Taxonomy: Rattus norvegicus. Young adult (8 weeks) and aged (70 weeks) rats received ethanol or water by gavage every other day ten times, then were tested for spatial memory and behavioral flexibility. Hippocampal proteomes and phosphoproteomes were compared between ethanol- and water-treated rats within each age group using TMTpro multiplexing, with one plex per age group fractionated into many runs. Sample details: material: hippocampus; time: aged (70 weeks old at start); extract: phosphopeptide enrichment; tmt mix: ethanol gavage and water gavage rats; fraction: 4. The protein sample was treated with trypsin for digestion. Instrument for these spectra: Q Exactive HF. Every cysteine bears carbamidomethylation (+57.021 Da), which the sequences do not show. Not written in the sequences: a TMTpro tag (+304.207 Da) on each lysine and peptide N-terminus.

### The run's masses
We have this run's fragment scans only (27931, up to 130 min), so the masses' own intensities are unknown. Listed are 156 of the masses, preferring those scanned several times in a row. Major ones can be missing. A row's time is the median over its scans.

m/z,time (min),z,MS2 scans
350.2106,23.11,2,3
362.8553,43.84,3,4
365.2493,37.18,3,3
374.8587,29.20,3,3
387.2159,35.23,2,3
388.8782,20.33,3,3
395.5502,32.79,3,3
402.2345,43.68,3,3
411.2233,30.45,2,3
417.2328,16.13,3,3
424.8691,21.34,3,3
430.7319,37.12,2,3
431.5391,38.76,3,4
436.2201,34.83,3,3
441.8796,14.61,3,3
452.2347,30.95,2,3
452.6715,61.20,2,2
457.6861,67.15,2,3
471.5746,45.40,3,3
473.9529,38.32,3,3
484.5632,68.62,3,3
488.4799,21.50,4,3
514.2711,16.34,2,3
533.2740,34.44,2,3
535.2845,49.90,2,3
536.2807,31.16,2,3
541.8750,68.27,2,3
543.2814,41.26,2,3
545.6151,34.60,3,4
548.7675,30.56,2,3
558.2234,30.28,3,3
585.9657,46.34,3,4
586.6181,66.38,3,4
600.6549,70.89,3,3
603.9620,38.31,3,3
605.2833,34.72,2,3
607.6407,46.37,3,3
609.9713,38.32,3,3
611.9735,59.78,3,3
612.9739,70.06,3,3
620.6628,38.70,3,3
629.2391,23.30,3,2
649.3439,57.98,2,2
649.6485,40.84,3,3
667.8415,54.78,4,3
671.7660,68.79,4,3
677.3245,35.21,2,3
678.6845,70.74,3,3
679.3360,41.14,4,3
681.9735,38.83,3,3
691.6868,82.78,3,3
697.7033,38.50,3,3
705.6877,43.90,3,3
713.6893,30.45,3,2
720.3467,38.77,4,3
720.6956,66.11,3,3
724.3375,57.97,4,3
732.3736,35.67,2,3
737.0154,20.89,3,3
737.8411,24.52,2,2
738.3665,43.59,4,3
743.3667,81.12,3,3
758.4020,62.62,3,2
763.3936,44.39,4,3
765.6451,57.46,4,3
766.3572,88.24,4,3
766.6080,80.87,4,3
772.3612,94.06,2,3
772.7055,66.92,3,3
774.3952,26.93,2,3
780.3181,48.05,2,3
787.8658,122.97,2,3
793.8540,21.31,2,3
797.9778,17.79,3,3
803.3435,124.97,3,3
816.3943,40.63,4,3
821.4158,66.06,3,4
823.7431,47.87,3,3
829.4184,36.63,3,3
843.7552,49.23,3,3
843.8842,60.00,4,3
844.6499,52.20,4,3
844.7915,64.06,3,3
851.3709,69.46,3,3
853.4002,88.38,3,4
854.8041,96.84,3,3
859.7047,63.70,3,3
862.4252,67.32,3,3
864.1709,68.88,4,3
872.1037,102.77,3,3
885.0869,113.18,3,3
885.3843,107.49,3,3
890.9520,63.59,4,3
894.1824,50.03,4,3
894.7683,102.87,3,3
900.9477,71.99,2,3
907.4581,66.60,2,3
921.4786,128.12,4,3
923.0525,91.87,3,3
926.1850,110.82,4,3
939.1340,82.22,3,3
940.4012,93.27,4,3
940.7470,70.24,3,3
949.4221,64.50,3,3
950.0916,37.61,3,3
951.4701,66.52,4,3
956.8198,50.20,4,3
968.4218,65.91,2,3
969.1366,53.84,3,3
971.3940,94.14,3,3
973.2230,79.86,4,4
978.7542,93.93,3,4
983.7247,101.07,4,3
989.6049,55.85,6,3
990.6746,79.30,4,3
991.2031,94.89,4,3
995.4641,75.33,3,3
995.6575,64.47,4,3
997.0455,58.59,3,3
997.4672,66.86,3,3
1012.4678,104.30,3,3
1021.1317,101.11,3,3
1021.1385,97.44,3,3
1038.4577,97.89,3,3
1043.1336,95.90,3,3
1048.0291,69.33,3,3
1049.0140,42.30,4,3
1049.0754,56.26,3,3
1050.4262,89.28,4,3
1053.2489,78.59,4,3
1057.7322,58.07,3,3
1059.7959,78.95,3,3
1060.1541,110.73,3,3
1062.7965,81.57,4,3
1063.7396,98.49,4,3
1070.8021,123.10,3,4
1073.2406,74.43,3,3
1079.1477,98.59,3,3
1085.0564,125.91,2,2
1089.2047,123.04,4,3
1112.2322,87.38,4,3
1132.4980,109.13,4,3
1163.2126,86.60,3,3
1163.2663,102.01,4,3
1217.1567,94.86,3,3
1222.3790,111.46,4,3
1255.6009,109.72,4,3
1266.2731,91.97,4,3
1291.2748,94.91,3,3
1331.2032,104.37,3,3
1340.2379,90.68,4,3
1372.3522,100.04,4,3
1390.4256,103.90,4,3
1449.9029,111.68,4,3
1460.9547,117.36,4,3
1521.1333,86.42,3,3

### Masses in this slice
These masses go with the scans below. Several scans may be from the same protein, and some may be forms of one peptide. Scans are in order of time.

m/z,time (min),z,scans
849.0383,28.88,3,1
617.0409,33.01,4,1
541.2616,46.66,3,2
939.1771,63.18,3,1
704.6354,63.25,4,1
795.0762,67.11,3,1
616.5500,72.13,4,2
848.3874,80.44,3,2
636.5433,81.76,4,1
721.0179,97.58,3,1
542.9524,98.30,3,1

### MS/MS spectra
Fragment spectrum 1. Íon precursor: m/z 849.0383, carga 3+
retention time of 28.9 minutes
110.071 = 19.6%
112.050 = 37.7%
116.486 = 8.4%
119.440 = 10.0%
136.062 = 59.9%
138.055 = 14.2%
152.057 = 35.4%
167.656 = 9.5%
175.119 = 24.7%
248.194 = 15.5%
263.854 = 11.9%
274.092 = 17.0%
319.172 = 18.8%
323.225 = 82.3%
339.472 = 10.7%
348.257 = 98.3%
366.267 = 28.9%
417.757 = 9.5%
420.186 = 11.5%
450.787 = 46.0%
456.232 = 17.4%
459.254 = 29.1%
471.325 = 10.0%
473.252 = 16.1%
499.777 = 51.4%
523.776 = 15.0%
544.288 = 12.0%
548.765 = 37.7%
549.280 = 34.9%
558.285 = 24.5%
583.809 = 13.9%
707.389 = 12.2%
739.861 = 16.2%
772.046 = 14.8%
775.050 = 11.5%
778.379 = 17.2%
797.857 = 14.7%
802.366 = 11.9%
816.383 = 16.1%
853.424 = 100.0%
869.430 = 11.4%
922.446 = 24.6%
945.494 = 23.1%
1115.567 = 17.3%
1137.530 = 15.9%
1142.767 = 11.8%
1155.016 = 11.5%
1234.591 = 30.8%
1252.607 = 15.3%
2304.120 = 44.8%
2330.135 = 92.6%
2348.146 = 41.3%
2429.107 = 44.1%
ID: DSLSTHTS[Phospho]PSQS[Phospho]PNSVHGSR
Estimated confidence: near certain, 98%
Protein: Rabenosyn, RAB effector (Rbsn, D3ZL11)
Peak labels: y1+ +R at 175.12; y3+ +GS at 319.17; y4+ +H at 456.23; y8+ at 853.42; b4+ at 707.39; b6+ +TH at 945.49; b6++ at 473.25; b7++ +T at 523.78; y9-H3PO4+ at 922.45; y11-H3PO4+ at 1137.53; y12-H3PO4+ at 1234.59; b8-H3PO4+ at 1115.57; b8-H3PO4++ at 558.29; b12-H3PO4++ at 797.86; precursor-H3PO4+++ at 816.38; H immonium at 110.07

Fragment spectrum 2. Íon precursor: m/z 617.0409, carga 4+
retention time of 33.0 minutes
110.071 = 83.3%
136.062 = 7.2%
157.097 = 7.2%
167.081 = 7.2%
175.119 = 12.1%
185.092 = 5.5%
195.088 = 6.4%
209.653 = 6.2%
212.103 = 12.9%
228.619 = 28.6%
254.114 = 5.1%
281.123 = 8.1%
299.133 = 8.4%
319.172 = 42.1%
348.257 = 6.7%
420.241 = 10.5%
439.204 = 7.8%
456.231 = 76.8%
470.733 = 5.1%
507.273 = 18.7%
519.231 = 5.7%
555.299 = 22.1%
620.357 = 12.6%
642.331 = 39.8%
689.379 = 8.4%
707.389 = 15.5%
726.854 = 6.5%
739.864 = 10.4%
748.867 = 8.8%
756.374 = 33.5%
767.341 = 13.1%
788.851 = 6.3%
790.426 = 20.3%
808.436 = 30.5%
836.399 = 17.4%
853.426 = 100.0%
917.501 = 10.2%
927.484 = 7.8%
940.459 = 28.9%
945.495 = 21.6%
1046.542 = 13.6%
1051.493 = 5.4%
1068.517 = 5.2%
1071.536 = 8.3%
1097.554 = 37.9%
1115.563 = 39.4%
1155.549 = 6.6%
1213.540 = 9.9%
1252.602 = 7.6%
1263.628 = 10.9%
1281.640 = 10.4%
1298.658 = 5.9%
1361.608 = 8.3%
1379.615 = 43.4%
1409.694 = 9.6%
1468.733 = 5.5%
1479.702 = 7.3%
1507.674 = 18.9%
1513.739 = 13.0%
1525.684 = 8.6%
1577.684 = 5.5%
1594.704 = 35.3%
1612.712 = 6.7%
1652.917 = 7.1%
Compared with scan 1, the neutral mass is about 79.96 Da lighter. Recurring here: that scan's b4+, b6+, y1+, y3+, y4+ and y8+.
ID: DSLSTHTS[Phospho]PSQSPNSVHGSR
Estimated confidence: near certain, 98%
Protein: Rabenosyn, RAB effector (Rbsn, D3ZL11)
Peak labels: y1+ +R at 175.12; y3+ +GS at 319.17; y4+ +H at 456.23; y4++ at 228.62; y5+ +V at 555.30; y6+ +S at 642.33; y7+ +N at 756.37; y8+ +P at 853.43; y9+ +S at 940.46; y9++ at 470.73; y10+ +Q at 1068.52; y11+ +S at 1155.55; y12+ +P at 1252.60; b1+ +D at 420.24; b2+ +S at 507.27; b3+ +L at 620.36; b4+ +S at 707.39; b5+ +T at 808.44; b6+ +H at 945.50; b7+ +T at 1046.54; b8+ +S[Phospho] at 1213.54; b11+ +PSQ at 1525.68; b12+ +S at 1612.71; y4-NH3+ at 439.20; y8-NH3+ at 836.40; y10-NH3+ at 1051.49; b4-H2O+ at 689.38; b5-H2O+ at 790.43; b6-H2O+ at 927.48; b8-H3PO4+ at 1115.56; b10-H2O+ at 1379.62; b11-H2O+ at 1507.67; b12-H2O+ at 1594.70; a6+ at 917.50; int PS-CO at 157.10; int PS-H2O at 167.08; int PS at 185.09; int HG at 195.09; int PN at 212.10; int SPN-H2O at 281.12; int SPN at 299.13; H immonium at 110.07

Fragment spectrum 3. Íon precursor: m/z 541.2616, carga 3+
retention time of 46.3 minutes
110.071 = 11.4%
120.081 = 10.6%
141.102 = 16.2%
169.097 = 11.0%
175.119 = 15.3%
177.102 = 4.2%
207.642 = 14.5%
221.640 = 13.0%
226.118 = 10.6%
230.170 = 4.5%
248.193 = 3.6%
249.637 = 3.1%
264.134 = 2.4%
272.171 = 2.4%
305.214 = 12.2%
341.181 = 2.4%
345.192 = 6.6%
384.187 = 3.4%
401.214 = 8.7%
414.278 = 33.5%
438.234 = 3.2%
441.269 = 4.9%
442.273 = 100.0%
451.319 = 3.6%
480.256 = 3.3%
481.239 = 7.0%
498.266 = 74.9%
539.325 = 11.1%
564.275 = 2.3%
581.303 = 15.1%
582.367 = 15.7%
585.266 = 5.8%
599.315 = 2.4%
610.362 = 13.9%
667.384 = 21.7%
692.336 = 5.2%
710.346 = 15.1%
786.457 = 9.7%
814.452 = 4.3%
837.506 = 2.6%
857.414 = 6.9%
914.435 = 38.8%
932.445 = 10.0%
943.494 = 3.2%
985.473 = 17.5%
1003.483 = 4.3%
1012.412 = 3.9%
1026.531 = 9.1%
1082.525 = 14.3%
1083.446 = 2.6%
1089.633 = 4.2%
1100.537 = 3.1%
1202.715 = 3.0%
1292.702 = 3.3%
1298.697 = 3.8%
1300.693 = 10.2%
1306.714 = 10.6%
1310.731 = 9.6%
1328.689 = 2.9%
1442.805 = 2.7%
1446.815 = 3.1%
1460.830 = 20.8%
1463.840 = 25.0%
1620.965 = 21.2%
ID: HPAGFET[Phospho]PPER
Estimated confidence: near certain, 99%
Protein: Pleckstrin and Sec7 domain containing 3 (Psd3, A0A8I5Y8H6)
Peak labels: y1+ +R at 175.12; y3+ +PE at 401.21; y4+ +P at 498.27; y4++ at 249.64; y8+ at 1012.41; y9+ +A at 1083.45; b1+ +H at 442.27; b1++ at 221.64; b2+ +P at 539.33; b3+ +A at 610.36; b4+ +G at 667.38; b5+ +F at 814.45; b6+ +E at 943.49; y3-NH3+ at 384.19; y4-H2O+ at 480.26; y4-NH3+ at 481.24; y5-H3PO4+ at 581.30; y6-H3PO4+ at 710.35; y7-H3PO4+ at 857.41; y8-H3PO4+ at 914.44; y9-H3PO4+ at 985.47; y10-H3PO4+ at 1082.53; b7-H3PO4+ at 1026.53; a1+ at 414.28; a3+ at 582.37; a5+ at 786.46; int PA-CO at 141.10; int PA at 169.10; int PAG at 226.12; H immonium at 110.07; F immonium at 120.08; whole tag at 305.21

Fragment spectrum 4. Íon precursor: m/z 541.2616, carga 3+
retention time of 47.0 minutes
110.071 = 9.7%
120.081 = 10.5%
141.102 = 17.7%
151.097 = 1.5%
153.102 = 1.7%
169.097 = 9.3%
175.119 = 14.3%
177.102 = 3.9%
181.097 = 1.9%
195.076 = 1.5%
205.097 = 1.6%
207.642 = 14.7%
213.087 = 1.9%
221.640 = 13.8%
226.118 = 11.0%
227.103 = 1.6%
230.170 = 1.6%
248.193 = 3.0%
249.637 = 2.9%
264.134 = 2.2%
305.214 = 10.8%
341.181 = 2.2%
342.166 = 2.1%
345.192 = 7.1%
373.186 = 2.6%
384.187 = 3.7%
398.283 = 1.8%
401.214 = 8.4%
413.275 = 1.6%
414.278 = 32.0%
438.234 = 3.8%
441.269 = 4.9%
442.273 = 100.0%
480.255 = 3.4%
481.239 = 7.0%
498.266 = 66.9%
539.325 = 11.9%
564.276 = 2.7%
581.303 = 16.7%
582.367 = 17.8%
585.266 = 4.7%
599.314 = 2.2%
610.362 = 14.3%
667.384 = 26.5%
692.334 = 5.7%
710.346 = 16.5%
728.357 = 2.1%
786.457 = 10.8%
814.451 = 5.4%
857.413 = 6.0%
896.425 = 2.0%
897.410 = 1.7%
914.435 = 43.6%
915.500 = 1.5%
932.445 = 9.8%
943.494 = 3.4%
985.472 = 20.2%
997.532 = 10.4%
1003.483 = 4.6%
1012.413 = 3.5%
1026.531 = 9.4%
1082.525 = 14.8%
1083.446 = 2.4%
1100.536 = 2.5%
Same precursor as scan 3. The peaks in common include scan 3's b5+, b6+, y1+, y3+, y4+, y4++, y8+ and y9+.
ID: HPAGFET[Phospho]PPER
Estimated confidence: near certain, 99%
Protein: Pleckstrin and Sec7 domain containing 3 (Psd3, A0A8I5Y8H6)
Peak labels: y1+ +R at 175.12; y3+ +PE at 401.21; y4+ +P at 498.27; y4++ at 249.64; y8+ at 1012.41; y9+ +A at 1083.45; b1+ +H at 442.27; b1++ at 221.64; b2+ +P at 539.33; b3+ +A at 610.36; b4+ +G at 667.38; b5+ +F at 814.45; b6+ +E at 943.49; y3-NH3+ at 384.19; y4-H2O+ at 480.26; y4-NH3+ at 481.24; y5-H3PO4+ at 581.30; y6-H3PO4+ at 710.35; y7-H3PO4+ at 857.41; y8-H3PO4+ at 914.44; y9-H3PO4+ at 985.47; y10-H3PO4+ at 1082.53; b7-H3PO4+ at 1026.53; a1+ at 414.28; a3+ at 582.37; a5+ at 786.46; a6+ at 915.50; int PA-CO at 141.10; int PA at 169.10; int GF-CO at 177.10; int GF at 205.10; int PAG at 226.12; int PE at 227.10; int PAGF at 373.19; H immonium at 110.07; F immonium at 120.08; whole tag at 305.21

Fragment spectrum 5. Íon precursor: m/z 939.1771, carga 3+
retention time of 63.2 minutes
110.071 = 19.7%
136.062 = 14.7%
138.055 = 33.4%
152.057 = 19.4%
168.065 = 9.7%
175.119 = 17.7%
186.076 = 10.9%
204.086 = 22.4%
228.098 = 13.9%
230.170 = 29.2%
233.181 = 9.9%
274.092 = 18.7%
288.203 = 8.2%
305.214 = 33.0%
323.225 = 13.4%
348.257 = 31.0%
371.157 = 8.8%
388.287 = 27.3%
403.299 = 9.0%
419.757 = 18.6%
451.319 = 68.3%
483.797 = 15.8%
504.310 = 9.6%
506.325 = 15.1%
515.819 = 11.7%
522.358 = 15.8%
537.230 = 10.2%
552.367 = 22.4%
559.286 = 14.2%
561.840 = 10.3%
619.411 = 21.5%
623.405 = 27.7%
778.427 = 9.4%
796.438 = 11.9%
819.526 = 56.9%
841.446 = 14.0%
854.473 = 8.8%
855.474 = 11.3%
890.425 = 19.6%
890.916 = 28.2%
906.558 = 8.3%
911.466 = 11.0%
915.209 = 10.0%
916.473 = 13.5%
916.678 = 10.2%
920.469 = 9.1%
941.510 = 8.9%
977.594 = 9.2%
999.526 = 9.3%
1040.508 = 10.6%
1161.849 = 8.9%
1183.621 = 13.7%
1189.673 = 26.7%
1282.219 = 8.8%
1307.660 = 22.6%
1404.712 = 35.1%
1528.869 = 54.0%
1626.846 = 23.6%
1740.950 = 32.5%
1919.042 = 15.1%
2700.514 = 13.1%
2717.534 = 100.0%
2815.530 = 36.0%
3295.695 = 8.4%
ID: KSHS[Phospho]SPSLNPDASPVTAK
Estimated confidence: likely, 70%
Competing matches: KS[Phospho]HSSPSLNPDASPVTAK [long shot, 10%]; KSHSS[Phospho]PSLNPDASPVTAK [long shot, 10%]
Protein: Pleckstrin and Sec7 domain containing 3 (Psd3, A0A8I5Y8H6)
Peak labels under the best match: y1+ +K at 451.32; y2+ +A at 522.36; y3+ +T at 623.41; y5+ +PV at 819.53; y6+ +S at 906.56; y7+ +A at 977.59; y9+ +PD at 1189.67; b9+ at 1626.85; b4-H3PO4++ at 515.82; b9-H3PO4+ at 1528.87; b11-H3PO4+ at 1740.95; precursor+ at 2815.53; int PDAS at 371.16; H immonium at 110.07; whole tag at 305.21

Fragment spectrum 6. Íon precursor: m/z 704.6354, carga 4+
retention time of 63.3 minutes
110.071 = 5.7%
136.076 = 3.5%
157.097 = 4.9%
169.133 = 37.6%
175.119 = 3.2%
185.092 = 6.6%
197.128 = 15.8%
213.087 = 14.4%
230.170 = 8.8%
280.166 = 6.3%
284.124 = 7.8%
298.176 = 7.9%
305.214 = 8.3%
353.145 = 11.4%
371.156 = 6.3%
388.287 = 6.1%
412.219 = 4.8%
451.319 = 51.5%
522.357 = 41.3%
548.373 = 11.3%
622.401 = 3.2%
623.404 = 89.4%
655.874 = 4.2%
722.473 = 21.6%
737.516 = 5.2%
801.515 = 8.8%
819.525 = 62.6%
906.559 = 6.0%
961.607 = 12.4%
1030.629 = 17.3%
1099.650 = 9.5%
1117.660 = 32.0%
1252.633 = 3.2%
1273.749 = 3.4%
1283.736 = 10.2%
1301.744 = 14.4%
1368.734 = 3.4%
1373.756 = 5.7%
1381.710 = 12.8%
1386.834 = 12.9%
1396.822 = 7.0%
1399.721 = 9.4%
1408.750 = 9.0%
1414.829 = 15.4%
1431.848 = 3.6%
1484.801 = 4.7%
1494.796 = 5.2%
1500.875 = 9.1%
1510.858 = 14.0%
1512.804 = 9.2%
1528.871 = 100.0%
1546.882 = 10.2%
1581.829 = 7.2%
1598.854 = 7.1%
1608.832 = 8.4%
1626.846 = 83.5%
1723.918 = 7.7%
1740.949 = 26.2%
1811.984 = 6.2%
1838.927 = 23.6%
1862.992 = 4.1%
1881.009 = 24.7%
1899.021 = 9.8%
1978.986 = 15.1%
ID: KSHSS[Phospho]PSLNPDASPVTAK
Estimated confidence: toss-up, 60%
Competing matches: KSHS[Phospho]SPSLNPDASPVTAK [long shot, 35%]
Protein: Pleckstrin and Sec7 domain containing 3 (Psd3, A0A8I5Y8H6)
Peak labels under the best match: y1+ +K at 451.32; y2+ +A at 522.36; y3+ +T at 623.40; y4+ +V at 722.47; y5+ +P at 819.53; y6+ +S at 906.56; b1+ +K at 737.52; b3+ +SH at 961.61; b7+ at 1399.72; b8+ +L at 1512.80; b9+ +N at 1626.85; b11+ +PD at 1838.93; y5-H2O+ at 801.52; b4-H2O+ at 1030.63; b5-H3PO4+ at 1117.66; b7-H3PO4+ at 1301.74; b7-H2O+ at 1381.71; b8-H3PO4+ at 1414.83; b8-H2O+ at 1494.80; b9-H3PO4+ at 1528.87; b9-H2O+ at 1608.83; b11-H3PO4+ at 1740.95; b12-H3PO4+ at 1811.98; b13-H3PO4+ at 1899.02; b13-H2O+ at 1978.99; a8+ at 1484.80; a9+ at 1598.85; int PS-CO at 157.10; int PV-CO at 169.13; int PS at 185.09; int PV at 197.13; int PD at 213.09; int PSL-H2O at 280.17; int PDA at 284.12; int PSL at 298.18; int PDAS at 371.16; int PSLN at 412.22; H immonium at 110.07; whole tag at 305.21

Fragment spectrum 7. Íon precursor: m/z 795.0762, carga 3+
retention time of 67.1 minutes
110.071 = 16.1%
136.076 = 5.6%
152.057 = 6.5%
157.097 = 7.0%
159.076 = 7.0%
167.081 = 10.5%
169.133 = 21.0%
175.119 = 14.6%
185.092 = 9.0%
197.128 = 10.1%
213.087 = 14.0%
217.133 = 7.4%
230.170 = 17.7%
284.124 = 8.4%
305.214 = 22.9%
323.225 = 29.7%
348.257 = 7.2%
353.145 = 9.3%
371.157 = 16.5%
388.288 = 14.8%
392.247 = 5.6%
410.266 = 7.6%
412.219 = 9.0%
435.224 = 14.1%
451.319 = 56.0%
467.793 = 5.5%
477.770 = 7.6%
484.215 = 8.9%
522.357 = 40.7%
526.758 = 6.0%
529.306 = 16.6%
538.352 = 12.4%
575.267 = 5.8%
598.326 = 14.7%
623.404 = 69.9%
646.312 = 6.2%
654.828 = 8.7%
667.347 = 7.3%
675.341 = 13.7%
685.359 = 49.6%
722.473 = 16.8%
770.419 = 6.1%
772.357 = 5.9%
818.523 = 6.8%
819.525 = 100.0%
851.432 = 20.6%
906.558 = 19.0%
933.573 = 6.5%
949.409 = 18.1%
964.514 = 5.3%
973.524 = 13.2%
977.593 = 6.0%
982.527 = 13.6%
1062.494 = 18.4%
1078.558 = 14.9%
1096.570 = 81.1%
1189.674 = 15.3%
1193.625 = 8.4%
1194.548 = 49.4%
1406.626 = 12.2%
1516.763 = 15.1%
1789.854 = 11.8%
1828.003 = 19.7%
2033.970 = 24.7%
ID: SHSS[Phospho]PSLNPDASPVTAK
Estimated confidence: toss-up, 50%
Competing matches: SHS[Phospho]SPSLNPDASPVTAK [toss-up, 45%]
Protein: Pleckstrin and Sec7 domain containing 3 (Psd3, A0A8I5Y8H6)
Peak labels under the best match: y1+ +K at 451.32; y2+ +A at 522.36; y3+ +T at 623.40; y4+ +V at 722.47; y5+ +P at 819.53; y5++ at 410.27; y6+ +S at 906.56; y7+ +A at 977.59; y9+ +PD at 1189.67; b1+ +S at 392.25; b2+ +H at 529.31; b6++ at 484.22; b8+ +LN at 1194.55; b10+ +PD at 1406.63; b3-H2O+ at 598.33; b4-H3PO4+ at 685.36; b6-H2O+ at 949.41; b6-H3PO4++ at 435.22; b7-H3PO4+ at 982.53; b7-H2O+ at 1062.49; b8-H3PO4+ at 1096.57; b9-H3PO4+ at 1193.63; b10-H3PO4++ at 654.83; int PS-CO at 157.10; int AS at 159.08; int PS-H2O at 167.08; int PV-CO at 169.13; int PS at 185.09; int PV at 197.13; int PD at 213.09; int PDA at 284.12; int PDAS at 371.16; int PSLN at 412.22; H immonium at 110.07; whole tag at 305.21

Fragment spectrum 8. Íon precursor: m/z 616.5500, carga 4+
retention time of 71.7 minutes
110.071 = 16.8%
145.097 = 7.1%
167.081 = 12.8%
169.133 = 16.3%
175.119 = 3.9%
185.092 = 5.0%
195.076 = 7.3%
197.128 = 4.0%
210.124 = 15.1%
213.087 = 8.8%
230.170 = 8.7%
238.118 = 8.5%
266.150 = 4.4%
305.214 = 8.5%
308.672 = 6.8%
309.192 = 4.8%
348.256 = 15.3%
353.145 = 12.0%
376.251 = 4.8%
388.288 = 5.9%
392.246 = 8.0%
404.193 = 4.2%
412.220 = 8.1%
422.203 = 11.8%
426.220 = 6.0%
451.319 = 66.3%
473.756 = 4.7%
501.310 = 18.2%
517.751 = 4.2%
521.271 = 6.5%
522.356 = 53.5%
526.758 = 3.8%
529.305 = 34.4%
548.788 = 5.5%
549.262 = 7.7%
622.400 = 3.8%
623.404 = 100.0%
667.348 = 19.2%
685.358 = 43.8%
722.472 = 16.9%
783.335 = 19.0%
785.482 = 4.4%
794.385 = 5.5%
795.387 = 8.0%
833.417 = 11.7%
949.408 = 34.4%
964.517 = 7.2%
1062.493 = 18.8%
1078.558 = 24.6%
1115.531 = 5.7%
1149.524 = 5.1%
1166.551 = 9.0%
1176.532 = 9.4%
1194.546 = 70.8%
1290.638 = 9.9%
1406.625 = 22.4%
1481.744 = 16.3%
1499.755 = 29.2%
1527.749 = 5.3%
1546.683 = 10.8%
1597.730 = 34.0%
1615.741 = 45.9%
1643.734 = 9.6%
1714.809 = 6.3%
ID: SHSS[Phospho]PSLNPDAS[Phospho]PVTAK
Estimated confidence: very likely, 90%
Competing matches: SHS[Phospho]SPSLNPDAS[Phospho]PVTAK [long shot, 5%]
Protein: Pleckstrin and Sec7 domain containing 3 (Psd3, A0A8I5Y8H6)
Peak labels under the best match: y1+ +K at 451.32; y2+ +A at 522.36; y3+ +T at 623.40; y4+ +V at 722.47; b1+ +S at 392.25; b2+ +H at 529.31; b3++ +S at 308.67; b4+ +S[Phospho] at 783.34; b8+ at 1194.55; b10+ +PD at 1406.63; b4-H3PO4+ at 685.36; b6-H2O+ at 949.41; b7-H2O+ at 1062.49; b8-H2O+ at 1176.53; b8-H3PO4++ at 548.79; b12-H3PO4+ at 1546.68; b13-H3PO4+ at 1643.73; a2+ at 501.31; a8+ at 1166.55; int PS-H2O at 167.08; int PV-CO at 169.13; int PS at 185.09; int PV at 197.13; int PD at 213.09; int PSLN at 412.22; H immonium at 110.07; whole tag at 305.21

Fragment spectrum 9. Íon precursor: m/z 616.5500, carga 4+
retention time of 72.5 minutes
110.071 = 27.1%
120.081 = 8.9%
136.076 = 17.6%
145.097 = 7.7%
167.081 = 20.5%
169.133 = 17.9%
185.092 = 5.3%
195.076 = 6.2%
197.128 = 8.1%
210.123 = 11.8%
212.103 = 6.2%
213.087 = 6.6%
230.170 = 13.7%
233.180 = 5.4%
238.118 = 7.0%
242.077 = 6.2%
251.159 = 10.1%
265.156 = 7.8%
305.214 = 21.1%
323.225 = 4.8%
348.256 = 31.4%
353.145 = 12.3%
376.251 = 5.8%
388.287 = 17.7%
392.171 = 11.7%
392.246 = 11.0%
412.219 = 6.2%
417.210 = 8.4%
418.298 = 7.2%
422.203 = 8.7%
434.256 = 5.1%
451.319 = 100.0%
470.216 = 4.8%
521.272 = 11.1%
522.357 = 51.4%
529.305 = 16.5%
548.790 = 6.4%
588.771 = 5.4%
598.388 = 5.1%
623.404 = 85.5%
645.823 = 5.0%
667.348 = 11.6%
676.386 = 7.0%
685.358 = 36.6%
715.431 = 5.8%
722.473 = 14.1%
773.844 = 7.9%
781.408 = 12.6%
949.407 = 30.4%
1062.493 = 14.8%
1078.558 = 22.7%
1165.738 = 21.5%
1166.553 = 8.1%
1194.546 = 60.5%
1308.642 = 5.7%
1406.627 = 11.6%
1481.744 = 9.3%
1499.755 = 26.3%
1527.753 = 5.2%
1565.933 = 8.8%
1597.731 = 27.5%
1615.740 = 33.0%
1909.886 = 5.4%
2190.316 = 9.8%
Same precursor as scan 8. Recurring here: scan 8's b1+, b2+, b8+, b10+, y1+, y2+, y3+ and y4+.
ID: SHSS[Phospho]PSLNPDAS[Phospho]PVTAK
Estimated confidence: likely, 75%
Competing matches: SHS[Phospho]SPSLNPDAS[Phospho]PVTAK [long shot, 25%]
Protein: Pleckstrin and Sec7 domain containing 3 (Psd3, A0A8I5Y8H6)
Peak labels under the best match: y1+ +K at 451.32; y2+ +A at 522.36; y3+ +T at 623.40; y4+ +V at 722.47; b1+ +S at 392.25; b2+ +H at 529.31; b2++ at 265.16; b4++ +SS[Phospho] at 392.17; b8+ at 1194.55; b10+ +PD at 1406.63; b4-H3PO4+ at 685.36; b6-H2O+ at 949.41; b7-H2O+ at 1062.49; b8-H3PO4++ at 548.79; b8-H2O++ at 588.77; b10-H3PO4+ at 1308.64; b12-H3PO4++ at 773.84; a8+ at 1166.55; int PS-H2O at 167.08; int PV-CO at 169.13; int PS at 185.09; int PV at 197.13; int NP at 212.10; int PD at 213.09; int PSLN at 412.22; H immonium at 110.07; whole tag at 305.21

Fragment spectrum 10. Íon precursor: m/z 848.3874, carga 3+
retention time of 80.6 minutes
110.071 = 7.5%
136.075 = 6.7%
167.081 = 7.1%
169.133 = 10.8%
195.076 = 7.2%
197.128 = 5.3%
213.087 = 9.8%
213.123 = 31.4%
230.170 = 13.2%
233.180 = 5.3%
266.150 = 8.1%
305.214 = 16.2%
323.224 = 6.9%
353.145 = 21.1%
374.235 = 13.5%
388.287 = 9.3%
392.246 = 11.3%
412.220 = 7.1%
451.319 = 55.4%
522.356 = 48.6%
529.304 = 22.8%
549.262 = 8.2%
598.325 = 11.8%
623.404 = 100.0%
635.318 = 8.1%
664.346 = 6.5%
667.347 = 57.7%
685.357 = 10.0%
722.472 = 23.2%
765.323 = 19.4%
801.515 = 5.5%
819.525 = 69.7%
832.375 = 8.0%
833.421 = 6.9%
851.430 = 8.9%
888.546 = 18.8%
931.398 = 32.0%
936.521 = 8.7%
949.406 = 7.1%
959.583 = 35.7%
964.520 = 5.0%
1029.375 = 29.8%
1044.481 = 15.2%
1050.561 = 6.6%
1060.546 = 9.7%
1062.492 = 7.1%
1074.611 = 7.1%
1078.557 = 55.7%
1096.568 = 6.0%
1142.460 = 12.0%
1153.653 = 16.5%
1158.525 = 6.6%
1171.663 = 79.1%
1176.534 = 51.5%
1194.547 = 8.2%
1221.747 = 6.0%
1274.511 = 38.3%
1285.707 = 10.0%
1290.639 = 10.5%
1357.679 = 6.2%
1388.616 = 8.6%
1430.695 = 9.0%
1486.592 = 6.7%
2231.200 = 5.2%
Relative to scan 8, the neutral mass is about 79.97 Da heavier. Shared peaks include that scan's b1+, b2+, y1+, y2+, y3+ and y4+. Shifted by that mass: that scan's b8+ to 1274.51, b10+ to 1486.59.
ID: SHS[Phospho]S[Phospho]PSLNPDAS[Phospho]PVTAK
Estimated confidence: likely, 80%
Competing matches: SHSS[Phospho]PS[Phospho]LNPDAS[Phospho]PVTAK [long shot, 10%]; SHS[Phospho]SPS[Phospho]LNPDAS[Phospho]PVTAK [long shot, 5%]
Protein: Pleckstrin and Sec7 domain containing 3 (Psd3, A0A8I5Y8H6)
Peak labels under the best match: y1+ +K at 451.32; y2+ +A at 522.36; y3+ +T at 623.40; y4+ +V at 722.47; y5+ +P at 819.53; y9++ at 635.32; b1+ +S at 392.25; b2+ +H at 529.30; b8+ at 1274.51; b10+ +PD at 1486.59; y5-H2O+ at 801.52; y6-H3PO4+ at 888.55; y7-H3PO4+ at 959.58; y8-H3PO4+ at 1074.61; y9-H3PO4+ at 1171.66; y10-H3PO4+ at 1285.71; b3-H3PO4+ at 598.33; b4-H3PO4+ at 765.32; b6-H3PO4+ at 949.41; b6-H2O+ at 1029.38; b7-H3PO4+ at 1062.49; b7-H2O+ at 1142.46; b8-H3PO4+ at 1176.53; b10-H3PO4+ at 1388.62; int PV-CO at 169.13; int PV at 197.13; int PD at 213.09; int PSLN at 412.22; H immonium at 110.07; whole tag at 305.21

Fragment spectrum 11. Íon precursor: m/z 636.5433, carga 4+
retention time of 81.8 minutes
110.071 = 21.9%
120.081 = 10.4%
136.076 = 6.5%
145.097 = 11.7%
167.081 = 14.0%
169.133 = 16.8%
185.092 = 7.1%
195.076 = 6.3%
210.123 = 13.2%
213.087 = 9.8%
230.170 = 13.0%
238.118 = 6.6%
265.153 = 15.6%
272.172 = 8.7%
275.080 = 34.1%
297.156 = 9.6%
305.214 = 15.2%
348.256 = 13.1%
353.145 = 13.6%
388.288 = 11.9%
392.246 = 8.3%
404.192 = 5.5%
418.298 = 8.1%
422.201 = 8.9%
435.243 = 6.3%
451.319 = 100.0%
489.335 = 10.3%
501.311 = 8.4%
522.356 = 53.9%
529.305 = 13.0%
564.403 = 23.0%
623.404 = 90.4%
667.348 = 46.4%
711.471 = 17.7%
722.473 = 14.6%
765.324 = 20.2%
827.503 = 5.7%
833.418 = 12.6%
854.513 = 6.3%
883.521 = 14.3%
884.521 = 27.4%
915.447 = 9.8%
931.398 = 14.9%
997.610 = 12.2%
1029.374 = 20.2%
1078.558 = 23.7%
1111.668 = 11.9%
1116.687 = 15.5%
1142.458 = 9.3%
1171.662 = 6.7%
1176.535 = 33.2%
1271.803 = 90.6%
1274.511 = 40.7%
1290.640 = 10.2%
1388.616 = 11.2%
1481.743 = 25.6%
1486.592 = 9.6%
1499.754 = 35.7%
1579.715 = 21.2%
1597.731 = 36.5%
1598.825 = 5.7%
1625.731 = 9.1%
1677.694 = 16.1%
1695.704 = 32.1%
Compared with scan 8, this peptide measures about 79.97 Da heavier. Recurring here: scan 8's b1+, b2+, y1+, y2+, y3+ and y4+. Shifted by that mass: scan 8's b8+ to 1274.51, b10+ to 1486.59.
ID: SHS[Phospho]S[Phospho]PSLNPDAS[Phospho]PVTAK
Estimated confidence: very likely, 95%
Protein: Pleckstrin and Sec7 domain containing 3 (Psd3, A0A8I5Y8H6)
Peak labels: y1+ +K at 451.32; y2+ +A at 522.36; y3+ +T at 623.40; y4+ +V at 722.47; b1+ +S at 392.25; b2+ +H at 529.31; b2++ at 265.15; b8+ at 1274.51; b10+ +PD at 1486.59; y9-H3PO4+ at 1171.66; b4-H3PO4+ at 765.32; b6-H2O+ at 1029.37; b7-H2O+ at 1142.46; b8-H3PO4+ at 1176.54; b10-H3PO4+ at 1388.62; a2+ at 501.31; H immonium at 110.07; whole tag at 305.21

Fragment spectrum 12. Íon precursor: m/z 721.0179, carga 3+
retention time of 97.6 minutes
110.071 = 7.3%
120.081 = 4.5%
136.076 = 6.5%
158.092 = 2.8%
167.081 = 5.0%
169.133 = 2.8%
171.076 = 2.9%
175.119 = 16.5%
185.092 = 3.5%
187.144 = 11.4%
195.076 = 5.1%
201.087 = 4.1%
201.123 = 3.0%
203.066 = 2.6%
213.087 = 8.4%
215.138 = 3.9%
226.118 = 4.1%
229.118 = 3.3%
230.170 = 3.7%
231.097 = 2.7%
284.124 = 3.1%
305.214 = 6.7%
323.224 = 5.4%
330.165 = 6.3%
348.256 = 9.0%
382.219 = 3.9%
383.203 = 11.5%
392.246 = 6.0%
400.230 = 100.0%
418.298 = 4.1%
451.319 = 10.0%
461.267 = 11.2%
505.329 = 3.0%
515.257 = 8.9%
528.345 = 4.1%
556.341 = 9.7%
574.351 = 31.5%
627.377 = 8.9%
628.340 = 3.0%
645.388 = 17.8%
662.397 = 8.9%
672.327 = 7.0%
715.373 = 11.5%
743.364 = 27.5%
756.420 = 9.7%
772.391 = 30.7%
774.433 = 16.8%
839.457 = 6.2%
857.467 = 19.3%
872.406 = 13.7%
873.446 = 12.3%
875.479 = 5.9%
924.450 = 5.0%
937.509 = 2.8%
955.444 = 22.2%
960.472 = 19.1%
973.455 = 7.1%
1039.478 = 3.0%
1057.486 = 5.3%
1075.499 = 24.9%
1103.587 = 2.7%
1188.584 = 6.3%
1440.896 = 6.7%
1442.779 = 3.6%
ID: SS[Phospho]LAETLDSTGSLDPQR
Estimated confidence: near certain, 98%
Protein: Solute carrier family 23 member 2 (Slc23a2, Q9WTW8)
Peak labels: y1+ +R at 175.12; y3+ +PQ at 400.23; y4+ +D at 515.26; y5+ +L at 628.34; y6+ +S at 715.37; y7+ +G at 772.39; y8+ +T at 873.45; y9+ +S at 960.47; y10+ +D at 1075.50; y11+ +L at 1188.58; b1+ +S at 392.25; b3+ +S[Phospho]L at 672.33; b4+ +A at 743.36; b5+ +E at 872.41; b6+ +T at 973.46; y1-NH3+ at 158.09; y3-H2O+ at 382.22; y3-NH3+ at 383.20; y10-H2O+ at 1057.49; b2-H3PO4+ at 461.27; b3-H3PO4+ at 574.35; b4-H3PO4+ at 645.39; b5-H3PO4+ at 774.43; b6-H3PO4+ at 875.48; b6-H2O+ at 955.44; b8-H3PO4+ at 1103.59; int DP-CO at 185.09; int TL-CO at 187.14; int AE at 201.09; int SL at 201.12; int DS at 203.07; int DP at 213.09; int TL at 215.14; int PQ at 226.12; int LD at 229.12; int ET at 231.10; int TLD at 330.17; whole tag at 305.21

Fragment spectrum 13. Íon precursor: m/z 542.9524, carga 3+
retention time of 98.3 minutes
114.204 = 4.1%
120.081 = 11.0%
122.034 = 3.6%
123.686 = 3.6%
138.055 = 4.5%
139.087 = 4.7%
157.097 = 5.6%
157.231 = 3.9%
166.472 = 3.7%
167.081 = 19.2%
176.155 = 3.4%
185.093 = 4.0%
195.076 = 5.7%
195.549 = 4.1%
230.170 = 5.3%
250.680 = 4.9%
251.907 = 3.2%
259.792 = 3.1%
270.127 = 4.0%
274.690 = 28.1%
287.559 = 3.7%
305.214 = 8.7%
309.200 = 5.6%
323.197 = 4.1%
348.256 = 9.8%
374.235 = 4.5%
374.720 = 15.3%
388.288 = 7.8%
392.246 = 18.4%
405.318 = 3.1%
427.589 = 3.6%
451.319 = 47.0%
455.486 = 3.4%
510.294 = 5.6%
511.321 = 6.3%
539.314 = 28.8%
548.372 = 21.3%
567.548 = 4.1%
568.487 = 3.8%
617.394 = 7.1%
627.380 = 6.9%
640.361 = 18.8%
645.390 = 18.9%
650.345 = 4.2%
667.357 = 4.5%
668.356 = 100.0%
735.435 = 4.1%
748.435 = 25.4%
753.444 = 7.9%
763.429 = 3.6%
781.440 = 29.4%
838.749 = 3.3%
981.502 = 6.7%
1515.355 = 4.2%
ID: SFELMS[Phospho]PK
Estimated confidence: near certain, 99%
Protein: Dual 3',5'-cyclic-AMP and -GMP phosphodiesterase 11A (Pde11a, Q8VID6)
Peak labels: y1+ +K at 451.32; y2+ +P at 548.37; y2++ at 274.69; b1+ +S at 392.25; b2+ +F at 539.31; b3+ +E at 668.36; b4+ +L at 781.44; y3-H3PO4+ at 617.39; y3-H3PO4++ at 309.20; y4-H3PO4+ at 748.44; y4-H3PO4++ at 374.72; b3-H2O+ at 650.35; b4-H2O+ at 763.43; b6-H3PO4+ at 981.50; a2+ at 511.32; a3+ at 640.36; a4+ at 753.44; precursor-H3PO4+++ at 510.29; F immonium at 120.08; whole tag at 305.21

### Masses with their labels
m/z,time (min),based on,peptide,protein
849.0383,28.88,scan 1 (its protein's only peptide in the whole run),DSLSTHTS[Phospho]PSQS[Phospho]PNSVHGSR,Rbsn (rests on one peptide)
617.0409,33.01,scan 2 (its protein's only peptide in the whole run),DSLSTHTS[Phospho]PSQSPNSVHGSR,Rbsn (rests on one peptide)
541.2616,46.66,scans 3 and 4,HPAGFET[Phospho]PPER,Psd3
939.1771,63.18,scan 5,KSHS[Phospho]SPSLNPDASPVTAK (site uncertain),Psd3
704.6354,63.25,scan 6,KSHSS[Phospho]PSLNPDASPVTAK (site uncertain),Psd3
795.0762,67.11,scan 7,SHSS[Phospho]PSLNPDASPVTAK (site uncertain),Psd3
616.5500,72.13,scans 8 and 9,SHSS[Phospho]PSLNPDAS[Phospho]PVTAK (site uncertain),Psd3
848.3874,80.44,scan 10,SHS[Phospho]S[Phospho]PSLNPDAS[Phospho]PVTAK (site uncertain),Psd3
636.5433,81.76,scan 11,SHS[Phospho]S[Phospho]PSLNPDAS[Phospho]PVTAK,Psd3
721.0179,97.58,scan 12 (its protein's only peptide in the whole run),SS[Phospho]LAETLDSTGSLDPQR,Slc23a2 (rests on one peptide)
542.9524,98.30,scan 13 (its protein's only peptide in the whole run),SFELMS[Phospho]PK,Pde11a (rests on one peptide)

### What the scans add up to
- Scans 3, 4, 5, 6, 7, 8, 9, 10 and 11: 3 peptides of Pleckstrin and Sec7 domain containing 3 (Psd3, A0A8I5Y8H6). These scans cover residues 562-572 and 1256-1273 of its 1296 residues.